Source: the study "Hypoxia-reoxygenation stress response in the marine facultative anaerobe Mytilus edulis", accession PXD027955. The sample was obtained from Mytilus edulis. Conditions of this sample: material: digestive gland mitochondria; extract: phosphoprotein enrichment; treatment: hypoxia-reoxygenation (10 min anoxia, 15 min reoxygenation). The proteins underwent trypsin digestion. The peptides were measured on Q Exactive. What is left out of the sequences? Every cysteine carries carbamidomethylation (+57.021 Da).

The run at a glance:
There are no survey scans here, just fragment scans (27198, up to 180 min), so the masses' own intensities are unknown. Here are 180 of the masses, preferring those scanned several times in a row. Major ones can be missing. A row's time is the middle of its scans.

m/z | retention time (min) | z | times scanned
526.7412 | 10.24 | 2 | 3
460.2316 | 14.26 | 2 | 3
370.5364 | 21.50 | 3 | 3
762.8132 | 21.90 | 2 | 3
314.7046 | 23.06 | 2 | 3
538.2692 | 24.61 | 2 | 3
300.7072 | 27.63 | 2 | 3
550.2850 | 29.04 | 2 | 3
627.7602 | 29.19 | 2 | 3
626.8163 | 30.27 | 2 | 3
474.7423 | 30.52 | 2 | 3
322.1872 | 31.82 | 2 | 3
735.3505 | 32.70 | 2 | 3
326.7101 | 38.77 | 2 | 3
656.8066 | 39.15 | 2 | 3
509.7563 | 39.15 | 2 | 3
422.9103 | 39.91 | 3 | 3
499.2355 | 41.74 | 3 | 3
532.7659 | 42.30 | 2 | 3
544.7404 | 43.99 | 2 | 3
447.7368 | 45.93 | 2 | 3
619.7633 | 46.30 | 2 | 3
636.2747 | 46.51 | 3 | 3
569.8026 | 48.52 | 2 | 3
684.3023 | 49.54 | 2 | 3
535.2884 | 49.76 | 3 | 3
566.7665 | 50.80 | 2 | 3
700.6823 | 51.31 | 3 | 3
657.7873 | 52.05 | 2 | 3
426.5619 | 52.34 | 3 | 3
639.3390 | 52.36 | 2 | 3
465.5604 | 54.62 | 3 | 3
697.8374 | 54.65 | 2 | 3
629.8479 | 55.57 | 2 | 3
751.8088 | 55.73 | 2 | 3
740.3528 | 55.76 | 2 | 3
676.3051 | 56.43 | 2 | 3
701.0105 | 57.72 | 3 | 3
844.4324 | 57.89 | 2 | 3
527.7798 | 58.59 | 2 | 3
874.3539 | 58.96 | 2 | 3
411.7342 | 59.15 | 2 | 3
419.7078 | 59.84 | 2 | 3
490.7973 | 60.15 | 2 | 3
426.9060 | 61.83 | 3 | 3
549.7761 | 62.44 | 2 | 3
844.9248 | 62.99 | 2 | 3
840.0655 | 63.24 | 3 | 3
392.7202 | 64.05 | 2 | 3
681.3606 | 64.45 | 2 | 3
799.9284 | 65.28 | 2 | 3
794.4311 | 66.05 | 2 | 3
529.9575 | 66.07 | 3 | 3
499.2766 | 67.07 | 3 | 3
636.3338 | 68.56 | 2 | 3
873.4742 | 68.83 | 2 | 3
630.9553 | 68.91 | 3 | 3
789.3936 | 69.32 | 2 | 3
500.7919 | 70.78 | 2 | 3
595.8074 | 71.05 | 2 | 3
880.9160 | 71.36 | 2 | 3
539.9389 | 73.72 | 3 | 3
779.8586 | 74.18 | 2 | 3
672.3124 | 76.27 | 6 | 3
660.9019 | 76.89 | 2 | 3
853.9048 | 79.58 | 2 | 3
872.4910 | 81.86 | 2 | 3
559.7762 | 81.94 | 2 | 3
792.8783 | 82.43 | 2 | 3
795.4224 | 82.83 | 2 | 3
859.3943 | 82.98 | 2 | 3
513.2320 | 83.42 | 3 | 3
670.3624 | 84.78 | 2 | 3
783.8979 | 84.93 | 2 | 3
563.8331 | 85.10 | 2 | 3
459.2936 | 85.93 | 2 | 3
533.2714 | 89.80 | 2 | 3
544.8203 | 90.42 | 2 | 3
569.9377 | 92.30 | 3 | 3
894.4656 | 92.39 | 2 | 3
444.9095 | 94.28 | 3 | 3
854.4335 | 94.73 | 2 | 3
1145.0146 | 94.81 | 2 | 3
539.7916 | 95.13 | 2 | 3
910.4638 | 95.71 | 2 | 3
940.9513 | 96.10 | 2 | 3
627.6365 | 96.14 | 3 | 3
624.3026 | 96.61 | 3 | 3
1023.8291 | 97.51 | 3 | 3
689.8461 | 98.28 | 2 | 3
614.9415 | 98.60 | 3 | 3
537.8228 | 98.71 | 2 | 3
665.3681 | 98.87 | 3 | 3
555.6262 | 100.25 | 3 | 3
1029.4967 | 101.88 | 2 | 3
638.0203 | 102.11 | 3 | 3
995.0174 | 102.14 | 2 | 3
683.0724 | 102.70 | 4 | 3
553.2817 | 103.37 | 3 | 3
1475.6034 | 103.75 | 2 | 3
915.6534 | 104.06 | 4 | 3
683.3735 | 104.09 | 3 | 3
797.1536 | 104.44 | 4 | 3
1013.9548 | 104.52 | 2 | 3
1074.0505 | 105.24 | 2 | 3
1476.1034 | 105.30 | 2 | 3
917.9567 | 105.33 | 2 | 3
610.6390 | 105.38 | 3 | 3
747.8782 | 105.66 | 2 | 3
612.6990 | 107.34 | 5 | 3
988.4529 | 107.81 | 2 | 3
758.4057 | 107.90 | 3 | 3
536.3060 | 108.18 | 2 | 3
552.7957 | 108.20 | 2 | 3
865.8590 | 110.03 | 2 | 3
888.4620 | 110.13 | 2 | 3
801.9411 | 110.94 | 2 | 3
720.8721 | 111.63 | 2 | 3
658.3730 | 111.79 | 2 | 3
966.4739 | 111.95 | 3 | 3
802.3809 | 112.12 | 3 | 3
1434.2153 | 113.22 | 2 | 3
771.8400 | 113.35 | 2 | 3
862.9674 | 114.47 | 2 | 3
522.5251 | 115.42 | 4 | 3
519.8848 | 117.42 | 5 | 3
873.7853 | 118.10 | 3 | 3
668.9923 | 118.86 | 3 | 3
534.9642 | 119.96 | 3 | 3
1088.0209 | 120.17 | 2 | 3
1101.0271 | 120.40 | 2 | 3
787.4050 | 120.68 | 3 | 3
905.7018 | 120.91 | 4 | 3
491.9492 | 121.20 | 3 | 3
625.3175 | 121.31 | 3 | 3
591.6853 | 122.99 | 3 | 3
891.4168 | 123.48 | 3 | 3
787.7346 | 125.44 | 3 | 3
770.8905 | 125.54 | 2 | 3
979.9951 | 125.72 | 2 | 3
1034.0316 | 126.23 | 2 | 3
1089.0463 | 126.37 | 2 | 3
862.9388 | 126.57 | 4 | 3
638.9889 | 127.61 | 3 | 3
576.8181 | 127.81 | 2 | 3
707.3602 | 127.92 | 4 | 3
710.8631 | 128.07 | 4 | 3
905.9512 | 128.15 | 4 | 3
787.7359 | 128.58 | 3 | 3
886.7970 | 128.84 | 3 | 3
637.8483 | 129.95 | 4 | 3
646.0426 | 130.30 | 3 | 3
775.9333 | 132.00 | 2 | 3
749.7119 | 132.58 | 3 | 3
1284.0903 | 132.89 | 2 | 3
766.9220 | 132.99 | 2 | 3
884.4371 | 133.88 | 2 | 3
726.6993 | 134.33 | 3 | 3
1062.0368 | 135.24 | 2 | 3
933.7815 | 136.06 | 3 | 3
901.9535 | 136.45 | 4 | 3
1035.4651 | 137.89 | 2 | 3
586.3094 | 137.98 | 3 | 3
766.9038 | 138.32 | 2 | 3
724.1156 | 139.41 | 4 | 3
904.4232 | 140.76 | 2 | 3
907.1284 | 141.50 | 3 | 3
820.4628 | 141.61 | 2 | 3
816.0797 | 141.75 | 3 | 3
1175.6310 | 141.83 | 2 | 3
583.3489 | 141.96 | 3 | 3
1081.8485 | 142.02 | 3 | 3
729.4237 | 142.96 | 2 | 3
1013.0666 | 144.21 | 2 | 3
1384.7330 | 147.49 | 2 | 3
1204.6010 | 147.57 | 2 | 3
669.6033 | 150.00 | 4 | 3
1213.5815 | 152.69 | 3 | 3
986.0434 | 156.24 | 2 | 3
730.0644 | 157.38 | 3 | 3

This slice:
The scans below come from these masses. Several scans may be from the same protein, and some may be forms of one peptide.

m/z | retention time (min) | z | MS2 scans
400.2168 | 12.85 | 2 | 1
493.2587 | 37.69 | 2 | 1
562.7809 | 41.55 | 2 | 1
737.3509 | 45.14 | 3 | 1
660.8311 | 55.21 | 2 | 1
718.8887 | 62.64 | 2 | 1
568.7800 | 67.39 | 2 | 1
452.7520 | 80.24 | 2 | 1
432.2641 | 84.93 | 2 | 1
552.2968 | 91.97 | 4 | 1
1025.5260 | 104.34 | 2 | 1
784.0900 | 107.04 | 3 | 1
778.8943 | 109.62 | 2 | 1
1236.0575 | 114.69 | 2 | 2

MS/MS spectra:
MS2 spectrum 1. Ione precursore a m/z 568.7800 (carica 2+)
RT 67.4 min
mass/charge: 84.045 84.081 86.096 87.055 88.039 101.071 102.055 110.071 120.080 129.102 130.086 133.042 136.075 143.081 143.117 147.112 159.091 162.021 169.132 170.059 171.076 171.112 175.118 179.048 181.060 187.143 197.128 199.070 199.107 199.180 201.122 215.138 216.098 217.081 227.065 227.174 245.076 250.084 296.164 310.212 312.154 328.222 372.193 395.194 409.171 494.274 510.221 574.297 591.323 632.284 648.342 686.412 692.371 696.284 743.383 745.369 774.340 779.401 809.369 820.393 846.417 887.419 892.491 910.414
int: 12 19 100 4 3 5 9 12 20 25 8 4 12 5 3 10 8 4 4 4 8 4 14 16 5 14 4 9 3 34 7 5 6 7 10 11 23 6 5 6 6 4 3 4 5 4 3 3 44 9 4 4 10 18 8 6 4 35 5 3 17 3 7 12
Proposed peptide: EDISTPTAFR [secure]
Ions assigned: 175.118 is y1, 494.274 is y4, 591.323 is y5, 296.164 is y5++, 692.371 is y6, 779.401 is y7, 892.491 is y8, 245.076 is b2, 574.297 is y5-NH3, 227.065 is b2-H2O, 102.055 is a1, 217.081 is a2, 171.112 is internal-TP-CO, 199.107 is internal-TP, 201.122 is internal-IS, 84.045 is imm. E-H2O, 86.096 is imm. L/I, 88.039 is imm. D, 120.080 is imm. F
Further peaks fit a co-eluting peptide: LITLGEDM(ox)TK [z=2] - 147.112 is y1, 227.174 is b2, 328.222 is b3, 395.194 is y3, 510.221 is y4, 696.284 is y6, 809.369 is y7, 910.414 is y8

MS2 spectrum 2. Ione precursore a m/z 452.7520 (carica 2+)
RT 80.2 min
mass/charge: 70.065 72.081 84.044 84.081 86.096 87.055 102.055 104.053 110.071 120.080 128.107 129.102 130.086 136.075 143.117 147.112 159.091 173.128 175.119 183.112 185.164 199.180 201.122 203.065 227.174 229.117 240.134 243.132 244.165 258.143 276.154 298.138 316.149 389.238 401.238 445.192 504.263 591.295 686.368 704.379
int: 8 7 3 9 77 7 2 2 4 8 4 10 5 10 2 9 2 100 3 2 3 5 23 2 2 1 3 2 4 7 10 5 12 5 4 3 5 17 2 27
Proposed peptide: SLLSDIEK [secure]
Ions assigned: 147.112 is y1, 276.154 is y2, 389.238 is y3, 504.263 is y4, 591.295 is y5, 704.379 is y6, 201.122 is b2, 401.238 is b4, 129.102 is y1-H2O, 130.086 is y1-NH3, 258.143 is y2-H2O, 686.368 is y6-H2O, 183.112 is b2-H2O, 173.128 is a2, 199.180 is internal-LL-CO, 203.065 is internal-SD, 227.174 is internal-LL, 229.117 is internal-DI, 243.132 is internal-IE, 298.138 is internal-LSD-H2O, 316.149 is internal-LSD, 445.192 is internal-SDIE, 84.044 is imm. E-H2O, 84.081 is imm. K-NH3, 86.096 is imm. L/I, 102.055 is imm. E

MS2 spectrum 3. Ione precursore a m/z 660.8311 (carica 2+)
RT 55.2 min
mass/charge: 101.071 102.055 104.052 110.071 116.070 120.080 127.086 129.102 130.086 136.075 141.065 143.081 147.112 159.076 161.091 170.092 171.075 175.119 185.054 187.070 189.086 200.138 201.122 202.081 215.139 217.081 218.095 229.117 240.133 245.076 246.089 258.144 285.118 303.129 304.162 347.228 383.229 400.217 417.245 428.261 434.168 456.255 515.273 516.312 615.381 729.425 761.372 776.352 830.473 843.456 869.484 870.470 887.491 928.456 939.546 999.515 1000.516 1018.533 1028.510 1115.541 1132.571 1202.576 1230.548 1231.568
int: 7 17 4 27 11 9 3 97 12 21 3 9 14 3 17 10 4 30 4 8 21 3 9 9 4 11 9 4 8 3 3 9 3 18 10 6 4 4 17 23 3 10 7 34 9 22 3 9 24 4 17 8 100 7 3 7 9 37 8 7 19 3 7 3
Proposed peptide: TSNMGTNVVLER [secure]
Ions assigned: 175.119 is y1, 304.162 is y2, 417.245 is y3, 516.312 is y4, 615.381 is y5, 729.425 is y6, 830.473 is y7, 887.491 is y8, 1018.533 is y9, 1132.571 is y10, 189.086 is b2, 303.129 is b3, 434.168 is b4, 400.217 is y3-NH3, 869.484 is y8-H2O, 870.470 is y8-NH3, 1000.516 is y9-H2O, 1115.541 is y10-NH3, 1202.576 is y11-NH3, 171.075 is b2-H2O, 285.118 is b3-H2O, 161.091 is a2, 141.065 is internal-GT-H2O, 159.076 is internal-GT, 202.081 is internal-SN, 218.095 is internal-NM-CO, 246.089 is internal-NM, 102.055 is imm. E, 104.052 is imm. M

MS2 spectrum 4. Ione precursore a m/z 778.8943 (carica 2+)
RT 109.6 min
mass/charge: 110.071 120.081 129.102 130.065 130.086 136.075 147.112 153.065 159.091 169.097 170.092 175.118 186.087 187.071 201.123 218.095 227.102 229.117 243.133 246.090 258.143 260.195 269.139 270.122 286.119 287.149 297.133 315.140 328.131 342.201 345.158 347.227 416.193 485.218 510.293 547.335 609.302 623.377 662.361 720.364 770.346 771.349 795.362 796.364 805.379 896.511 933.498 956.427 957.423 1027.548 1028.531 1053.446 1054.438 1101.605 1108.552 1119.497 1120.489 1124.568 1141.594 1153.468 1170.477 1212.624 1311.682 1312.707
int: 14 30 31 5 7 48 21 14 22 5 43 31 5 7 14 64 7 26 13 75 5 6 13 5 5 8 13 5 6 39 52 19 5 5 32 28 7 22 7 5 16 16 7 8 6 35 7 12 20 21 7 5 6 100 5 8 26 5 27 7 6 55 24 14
Proposed peptide: NMVANMSSVIYSIK [secure]
Ions assigned: 147.112 is y1, 260.195 is y2, 347.227 is y3, 510.293 is y4, 623.377 is y5, 896.511 is y8, 1027.548 is y9, 1141.594 is y10, 1212.624 is y11, 1311.682 is y12, 246.090 is b2, 345.158 is b3, 416.193 is b4, 129.102 is y1-H2O, 130.086 is y1-NH3, 1124.568 is y10-NH3, 328.131 is b3-NH3, 218.095 is a2, 186.087 is internal-AN, 201.123 is internal-SI, 136.075 is imm. Y

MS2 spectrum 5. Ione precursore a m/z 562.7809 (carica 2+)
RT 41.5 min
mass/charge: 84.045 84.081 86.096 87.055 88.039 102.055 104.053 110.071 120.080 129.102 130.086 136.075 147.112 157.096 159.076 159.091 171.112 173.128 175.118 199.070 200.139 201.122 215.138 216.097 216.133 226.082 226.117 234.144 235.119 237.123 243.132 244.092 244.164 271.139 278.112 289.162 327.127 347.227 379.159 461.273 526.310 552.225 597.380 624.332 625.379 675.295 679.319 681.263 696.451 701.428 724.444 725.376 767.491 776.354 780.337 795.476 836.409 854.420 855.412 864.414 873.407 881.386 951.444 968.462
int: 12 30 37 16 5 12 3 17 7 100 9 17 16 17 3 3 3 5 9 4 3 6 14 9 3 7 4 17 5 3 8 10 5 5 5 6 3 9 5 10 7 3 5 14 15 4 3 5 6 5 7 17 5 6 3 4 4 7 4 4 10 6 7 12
Proposed peptide: GVNETYNLSK [secure]
Ions assigned: 147.112 is y1, 234.144 is y2, 347.227 is y3, 461.273 is y4, 624.332 is y5, 725.376 is y6, 854.420 is y7, 968.462 is y8, 157.096 is b2, 271.139 is b3, 130.086 is y1-NH3, 216.133 is y2-H2O, 836.409 is y7-H2O, 951.444 is y8-NH3, 873.407 is b8-H2O, 129.102 is a2, 173.128 is internal-LS-CO, 201.122 is internal-LS, 216.097 is internal-NE-CO, 226.082 is internal-NE-H2O, 244.092 is internal-NE, 278.112 is internal-YN, 379.159 is internal-TYN, 84.045 is imm. E-H2O, 84.081 is imm. K-NH3, 86.096 is imm. L/I, 87.055 is imm. N, 102.055 is imm. E, 136.075 is imm. Y

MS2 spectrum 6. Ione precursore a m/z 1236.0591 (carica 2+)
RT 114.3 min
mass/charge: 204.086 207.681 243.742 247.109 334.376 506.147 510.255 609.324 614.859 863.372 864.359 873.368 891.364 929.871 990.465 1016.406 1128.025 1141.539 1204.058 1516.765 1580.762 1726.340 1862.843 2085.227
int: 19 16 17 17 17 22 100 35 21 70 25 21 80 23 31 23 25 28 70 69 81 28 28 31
Proposed peptide: YTIDCTHPVEDGIM(ox)DVVSFEK [uncertain]
Ions assigned: 510.255 is y4, 609.324 is y5, 1580.762 is y14, 891.364 is b7, 247.109 is b2-H2O, 873.368 is b7-H2O, 863.372 is a7, 1204.058 is parent-CH4SO++

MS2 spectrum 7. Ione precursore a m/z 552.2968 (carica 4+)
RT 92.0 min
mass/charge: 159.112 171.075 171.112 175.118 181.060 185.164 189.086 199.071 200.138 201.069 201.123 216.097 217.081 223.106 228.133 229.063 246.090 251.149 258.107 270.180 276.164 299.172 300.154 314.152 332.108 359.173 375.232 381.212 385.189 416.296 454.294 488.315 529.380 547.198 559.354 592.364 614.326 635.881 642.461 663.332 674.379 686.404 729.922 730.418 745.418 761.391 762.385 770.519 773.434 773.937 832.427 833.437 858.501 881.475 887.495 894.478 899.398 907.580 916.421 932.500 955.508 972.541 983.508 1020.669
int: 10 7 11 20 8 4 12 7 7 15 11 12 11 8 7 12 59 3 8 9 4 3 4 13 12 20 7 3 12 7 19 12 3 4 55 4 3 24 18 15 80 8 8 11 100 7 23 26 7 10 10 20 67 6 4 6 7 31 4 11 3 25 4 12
Proposed peptide: SQSEDLSSTSYLHQLLLKR with an M+1 precursor [secure]
Ions assigned: 175.118 is y1, 416.296 is y3, 529.380 is y4, 642.461 is y5, 770.519 is y6, 907.580 is y7, 454.294 is y7++, 1020.669 is y8, 592.364 is y9++, 635.881 is y10++, 686.404 is y11++, 729.922 is y12++, 773.434 is y13++, 887.495 is y15++, 216.097 is b2, 547.198 is b5, 200.138 is y3-NH3++, 199.071 is b2-NH3, 332.108 is internal-SED, 730.418 is y12++ M+1, 773.937 is y13++ M+1

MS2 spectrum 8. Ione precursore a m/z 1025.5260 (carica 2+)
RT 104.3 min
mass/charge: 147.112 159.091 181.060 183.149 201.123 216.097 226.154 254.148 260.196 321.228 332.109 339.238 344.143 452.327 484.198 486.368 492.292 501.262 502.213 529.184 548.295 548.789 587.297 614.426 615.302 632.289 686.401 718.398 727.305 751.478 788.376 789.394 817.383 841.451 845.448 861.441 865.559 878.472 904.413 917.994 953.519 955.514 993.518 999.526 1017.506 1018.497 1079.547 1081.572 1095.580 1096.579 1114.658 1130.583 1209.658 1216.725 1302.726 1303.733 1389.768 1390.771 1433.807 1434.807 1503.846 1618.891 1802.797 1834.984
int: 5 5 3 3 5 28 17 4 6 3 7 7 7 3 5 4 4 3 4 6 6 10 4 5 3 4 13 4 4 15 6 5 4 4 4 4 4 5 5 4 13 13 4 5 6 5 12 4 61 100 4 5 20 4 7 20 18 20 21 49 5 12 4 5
Proposed peptide: SQSEDLSSTSYLHQLLLK with an M+1 precursor [probable]
Ions assigned: 147.112 is y1, 260.196 is y2, 486.368 is y4, 614.426 is y5, 751.478 is y6, 1114.658 is y9, 1302.726 is y11, 1389.768 is y12, 216.097 is b2, 529.184 is b5-H2O, 1303.733 is y11 M+1, 1390.771 is y12 M+1

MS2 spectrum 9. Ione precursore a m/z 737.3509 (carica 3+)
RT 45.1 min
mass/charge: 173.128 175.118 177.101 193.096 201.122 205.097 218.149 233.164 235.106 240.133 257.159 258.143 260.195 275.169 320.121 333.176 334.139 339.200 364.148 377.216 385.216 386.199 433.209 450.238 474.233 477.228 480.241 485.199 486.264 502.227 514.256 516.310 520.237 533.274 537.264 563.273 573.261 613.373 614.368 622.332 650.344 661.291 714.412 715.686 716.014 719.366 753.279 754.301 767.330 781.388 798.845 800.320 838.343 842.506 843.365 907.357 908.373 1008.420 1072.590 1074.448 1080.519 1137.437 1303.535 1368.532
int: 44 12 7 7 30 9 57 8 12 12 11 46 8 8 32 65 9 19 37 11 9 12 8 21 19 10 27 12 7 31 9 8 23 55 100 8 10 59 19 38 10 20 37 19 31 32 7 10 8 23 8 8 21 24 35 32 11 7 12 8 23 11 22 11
Proposed peptide: IRDEM(ox)MDTETEKTPLQQK with an M+1 precursor [probable]
Ions assigned: 275.169 is y2, 516.310 is y4, 613.373 is y5, 714.412 is y6, 842.506 is y7, 1072.590 is y9, 385.216 is b3, 514.256 is b4, 661.291 is b5, 907.357 is b7, 1008.420 is b8, 1137.437 is b9, 798.845 is b13++, 257.159 is y2-H2O, 258.143 is y2-NH3, 386.199 is y3-NH3, 843.365 is b7-CH4SO, 1303.535 is b11-CH4SO, 486.264 is a4, 715.686 is parent-CH4SO+++, 339.200 is internal-PLQ, 716.014 is parent-CH4SO+++ M+1

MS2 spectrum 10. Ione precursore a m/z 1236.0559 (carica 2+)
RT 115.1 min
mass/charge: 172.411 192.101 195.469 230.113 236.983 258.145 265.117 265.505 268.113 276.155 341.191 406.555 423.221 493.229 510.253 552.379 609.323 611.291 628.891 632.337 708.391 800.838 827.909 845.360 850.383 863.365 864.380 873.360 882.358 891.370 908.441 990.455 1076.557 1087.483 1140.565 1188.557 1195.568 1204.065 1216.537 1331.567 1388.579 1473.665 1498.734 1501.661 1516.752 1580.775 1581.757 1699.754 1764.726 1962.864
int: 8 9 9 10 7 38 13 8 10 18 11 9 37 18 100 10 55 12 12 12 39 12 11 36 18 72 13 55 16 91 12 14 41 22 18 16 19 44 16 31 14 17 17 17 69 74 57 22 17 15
Proposed peptide: YTIDCTHPVEDGIM(ox)DVVSFEK [secure]
Ions assigned: 276.155 is y2, 423.221 is y3, 510.253 is y4, 609.323 is y5, 708.391 is y6, 1140.565 is y10, 1580.775 is y14, 265.117 is b2, 493.229 is b4, 891.370 is b7, 1087.483 is b9, 1216.537 is b10, 1331.567 is b11, 1388.579 is b12, 1501.661 is b13, 882.358 is b15++, 258.145 is y2-H2O, 1076.557 is y10-CH4SO, 1516.752 is y14-CH4SO, 873.360 is b7-H2O, 1473.665 is a13, 1204.065 is parent-CH4SO++

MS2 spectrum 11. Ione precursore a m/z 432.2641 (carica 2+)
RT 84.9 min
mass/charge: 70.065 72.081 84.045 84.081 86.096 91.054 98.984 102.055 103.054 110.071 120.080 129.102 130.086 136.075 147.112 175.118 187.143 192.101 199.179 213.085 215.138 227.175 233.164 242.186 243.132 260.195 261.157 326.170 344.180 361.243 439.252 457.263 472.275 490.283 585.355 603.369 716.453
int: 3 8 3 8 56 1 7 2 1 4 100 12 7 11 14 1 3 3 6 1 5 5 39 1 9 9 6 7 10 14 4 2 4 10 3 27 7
Proposed peptide: FLIETLK [secure]
Ions assigned: 147.112 is y1, 260.195 is y2, 361.243 is y3, 490.283 is y4, 603.369 is y5, 716.453 is y6, 261.157 is b2, 129.102 is y1-H2O, 130.086 is y1-NH3, 242.186 is y2-H2O, 472.275 is y4-H2O, 585.355 is y5-H2O, 233.164 is a2, 187.143 is internal-TL-CO, 199.179 is internal-LI-CO, 215.138 is internal-TL, 227.175 is internal-LI, 243.132 is internal-IE, 326.170 is internal-IET-H2O, 344.180 is internal-IET, 457.263 is internal-LIET, 84.045 is imm. E-H2O, 84.081 is imm. K-NH3, 86.096 is imm. L/I, 102.055 is imm. E, 120.080 is imm. F

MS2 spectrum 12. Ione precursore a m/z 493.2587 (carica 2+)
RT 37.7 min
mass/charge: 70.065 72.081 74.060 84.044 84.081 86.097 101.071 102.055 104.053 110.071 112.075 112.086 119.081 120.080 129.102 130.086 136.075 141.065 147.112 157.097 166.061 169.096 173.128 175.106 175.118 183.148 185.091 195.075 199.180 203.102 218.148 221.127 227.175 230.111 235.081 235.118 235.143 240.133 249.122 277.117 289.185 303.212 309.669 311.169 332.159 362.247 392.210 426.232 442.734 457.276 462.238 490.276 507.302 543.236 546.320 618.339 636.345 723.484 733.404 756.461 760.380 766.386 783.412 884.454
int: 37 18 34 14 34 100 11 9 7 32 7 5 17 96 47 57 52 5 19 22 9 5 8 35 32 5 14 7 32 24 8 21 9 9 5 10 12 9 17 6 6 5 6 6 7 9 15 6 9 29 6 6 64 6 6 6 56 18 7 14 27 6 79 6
Proposed peptide: TTFEGFKR [secure]
Ions assigned: 175.118 is y1, 303.212 is y2, 507.302 is y4, 636.345 is y5, 783.412 is y6, 392.210 is y6++, 884.454 is y7, 442.734 is y7++, 203.102 is b2, 490.276 is y4-NH3, 618.339 is y5-H2O, 309.669 is y5-H2O++, 766.386 is y6-NH3, 185.091 is b2-H2O, 332.159 is b3-H2O, 74.060 is a1, 175.106 is a2, 84.044 is imm. E-H2O, 84.081 is imm. K-NH3, 102.055 is imm. E, 112.086 is imm. R-NH3, 120.080 is imm. F

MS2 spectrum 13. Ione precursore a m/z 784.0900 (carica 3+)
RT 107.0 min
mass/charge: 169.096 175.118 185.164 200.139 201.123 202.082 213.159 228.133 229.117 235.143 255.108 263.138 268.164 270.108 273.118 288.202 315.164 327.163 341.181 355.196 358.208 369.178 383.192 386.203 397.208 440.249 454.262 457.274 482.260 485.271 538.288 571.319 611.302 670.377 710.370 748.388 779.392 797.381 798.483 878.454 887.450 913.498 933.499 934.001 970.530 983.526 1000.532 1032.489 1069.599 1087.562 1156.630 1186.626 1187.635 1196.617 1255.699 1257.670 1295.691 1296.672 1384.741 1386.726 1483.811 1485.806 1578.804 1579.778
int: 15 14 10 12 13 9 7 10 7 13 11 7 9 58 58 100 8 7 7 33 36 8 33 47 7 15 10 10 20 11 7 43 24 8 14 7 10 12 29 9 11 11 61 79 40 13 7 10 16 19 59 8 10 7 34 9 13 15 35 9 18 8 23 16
Proposed peptide: ASNLVPGDIVEVSVGDKVPADIR [secure]
Ions assigned: 175.118 is y1, 288.202 is y2, 571.319 is y5, 798.483 is y7, 970.530 is y9, 1069.599 is y10, 1156.630 is y11, 1255.699 is y12, 1384.741 is y13, 1483.811 is y14, 933.499 is y18++, 273.118 is b3, 386.203 is b4, 485.271 is b5, 255.108 is b3-H2O, 369.178 is b4-NH3, 358.208 is a4, 457.274 is a5, 169.096 is internal-PA, 185.164 is internal-LV-CO, 200.139 is internal-NL-CO, 201.123 is internal-DI-CO, 202.082 is internal-SN, 213.159 is internal-LV, 228.133 is internal-NL, 229.117 is internal-DI, 268.164 is internal-VPA, 270.108 is internal-PGD, 315.164 is internal-SNL, 383.192 is internal-PGDI, 397.208 is internal-PADI, 440.249 is internal-DKVP, 482.260 is internal-PGDIV, 611.302 is internal-PGDIVE, 934.001 is y18++ M+1

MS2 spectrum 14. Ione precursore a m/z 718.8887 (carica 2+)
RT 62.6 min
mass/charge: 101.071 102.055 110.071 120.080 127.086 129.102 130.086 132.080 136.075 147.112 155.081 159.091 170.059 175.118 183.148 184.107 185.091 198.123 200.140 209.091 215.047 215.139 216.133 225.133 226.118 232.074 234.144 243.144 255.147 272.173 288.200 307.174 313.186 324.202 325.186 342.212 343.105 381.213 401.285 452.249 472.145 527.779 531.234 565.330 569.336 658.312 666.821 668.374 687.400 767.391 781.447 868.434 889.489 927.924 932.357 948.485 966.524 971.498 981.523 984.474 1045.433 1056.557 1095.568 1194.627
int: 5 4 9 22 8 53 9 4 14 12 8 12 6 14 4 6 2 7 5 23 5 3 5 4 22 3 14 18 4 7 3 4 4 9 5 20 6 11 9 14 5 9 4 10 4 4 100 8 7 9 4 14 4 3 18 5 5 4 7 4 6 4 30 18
Proposed peptide: NKVNLTSDIAFSK [secure]
Ions assigned: 147.112 is y1, 234.144 is y2, 381.213 is y3, 452.249 is y4, 565.330 is y5, 767.391 is y7, 868.434 is y8, 981.523 is y9, 1095.568 is y10, 1194.627 is y11, 243.144 is b2, 342.212 is b3, 569.336 is b5, 1056.557 is b10, 129.102 is y1-H2O, 130.086 is y1-NH3, 216.133 is y2-H2O, 225.133 is b2-H2O, 226.118 is b2-NH3, 324.202 is b3-H2O, 325.186 is b3-NH3, 120.080 is imm. F

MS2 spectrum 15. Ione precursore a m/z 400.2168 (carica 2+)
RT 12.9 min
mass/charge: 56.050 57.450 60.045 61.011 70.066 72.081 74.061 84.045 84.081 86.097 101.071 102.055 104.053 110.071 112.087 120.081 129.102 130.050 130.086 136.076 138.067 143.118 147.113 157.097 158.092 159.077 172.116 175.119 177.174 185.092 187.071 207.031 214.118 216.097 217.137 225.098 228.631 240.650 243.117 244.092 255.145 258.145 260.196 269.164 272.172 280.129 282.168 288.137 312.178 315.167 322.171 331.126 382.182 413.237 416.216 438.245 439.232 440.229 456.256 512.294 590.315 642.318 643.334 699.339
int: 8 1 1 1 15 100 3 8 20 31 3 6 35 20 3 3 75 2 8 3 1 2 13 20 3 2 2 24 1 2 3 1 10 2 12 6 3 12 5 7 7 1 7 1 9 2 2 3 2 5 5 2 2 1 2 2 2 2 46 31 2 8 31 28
Proposed peptide: GVMISHR [favoured]
Ions assigned: 175.119 is y1, 312.178 is y2, 512.294 is y4, 643.334 is y5, 322.171 is y5++, 157.097 is b2, 288.137 is b3, 158.092 is y1-NH3, 382.182 is y3-NH3, 129.102 is a2, 225.098 is internal-SH, 60.045 is imm. S, 72.081 is imm. V, 86.097 is imm. L/I, 104.053 is imm. M, 110.071 is imm. H, 112.087 is imm. R-NH3

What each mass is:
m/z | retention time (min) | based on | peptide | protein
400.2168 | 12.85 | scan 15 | GVMISHR (uncertain) | Long-chain-fatty-acid--CoA ligase (A0A8S3U202), if the peptide is right
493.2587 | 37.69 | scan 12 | TTFEGFKR | Long-chain-fatty-acid--CoA ligase (A0A8S3U202)
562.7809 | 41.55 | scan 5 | GVNETYNLSK | Serine/threonine-protein kinase (A0A8S3VJV4)
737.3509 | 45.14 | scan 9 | IRDEM(ox)MDTETEKTPLQQK with an M+1 precursor | Calcium-transporting ATPase (A0A8S3R0W7)
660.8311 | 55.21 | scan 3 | TSNMGTNVVLER | Large ribosomal subunit protein eL22 (A0A8S3PTP6)
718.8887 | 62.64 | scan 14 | NKVNLTSDIAFSK | Large ribosomal subunit protein eL22 (A0A8S3PTP6)
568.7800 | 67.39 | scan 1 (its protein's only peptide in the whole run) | EDISTPTAFR | WASL (A0A8S3PQY8) (rests on one peptide)
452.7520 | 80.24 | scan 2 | SLLSDIEK | Uncharacterized protein (A0A8S3UQH6)
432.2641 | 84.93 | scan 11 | FLIETLK | Uncharacterized protein (A0A8S3UQH6)
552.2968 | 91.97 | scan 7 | SQSEDLSSTSYLHQLLLKR with an M+1 precursor | E1.3.3.6 (A0A8S3Q1E4)
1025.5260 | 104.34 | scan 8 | SQSEDLSSTSYLHQLLLK with an M+1 precursor | E1.3.3.6 (A0A8S3Q1E4)
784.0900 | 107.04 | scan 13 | ASNLVPGDIVEVSVGDKVPADIR | Calcium-transporting ATPase (A0A8S3R0W7)
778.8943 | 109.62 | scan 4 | NMVANMSSVIYSIK | Long-chain-fatty-acid--CoA ligase (A0A8S3U202)
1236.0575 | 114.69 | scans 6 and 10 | YTIDCTHPVEDGIM(ox)DVVSFEK | Large ribosomal subunit protein eL22 (A0A8S3PTP6)

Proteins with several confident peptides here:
- Scans 2 and 11: 2 peptides of Uncharacterized protein (MEDL_56639, A0A8S3UQH6). These scans cover residues 10-24 of its 794 residues.
- Scans 3, 10 and 14: 3 peptides of Large ribosomal subunit protein eL22 (MEDL_2875, A0A8S3PTP6). These scans cover residues 103-123, 135-146 and 149-161 of its 210 residues. Scan 6 may belong here too.
- Scans 4 and 12: 2 peptides of Long-chain-fatty-acid--CoA ligase (MEDL_50360, A0A8S3U202). These scans cover residues 75-82 and 275-288 of its 682 residues. Scan 15 may belong here too.
- Scans 7 and 8: 2 peptides of E1.3.3.6 (MEDL_4434, A0A8S3Q1E4). These scans cover residues 154-172 of its 330 residues.
- Scans 9 and 13: 2 peptides of Calcium-transporting ATPase (MEDL_15217, A0A8S3R0W7). These scans cover residues 50-72 and 143-160 of its 907 residues.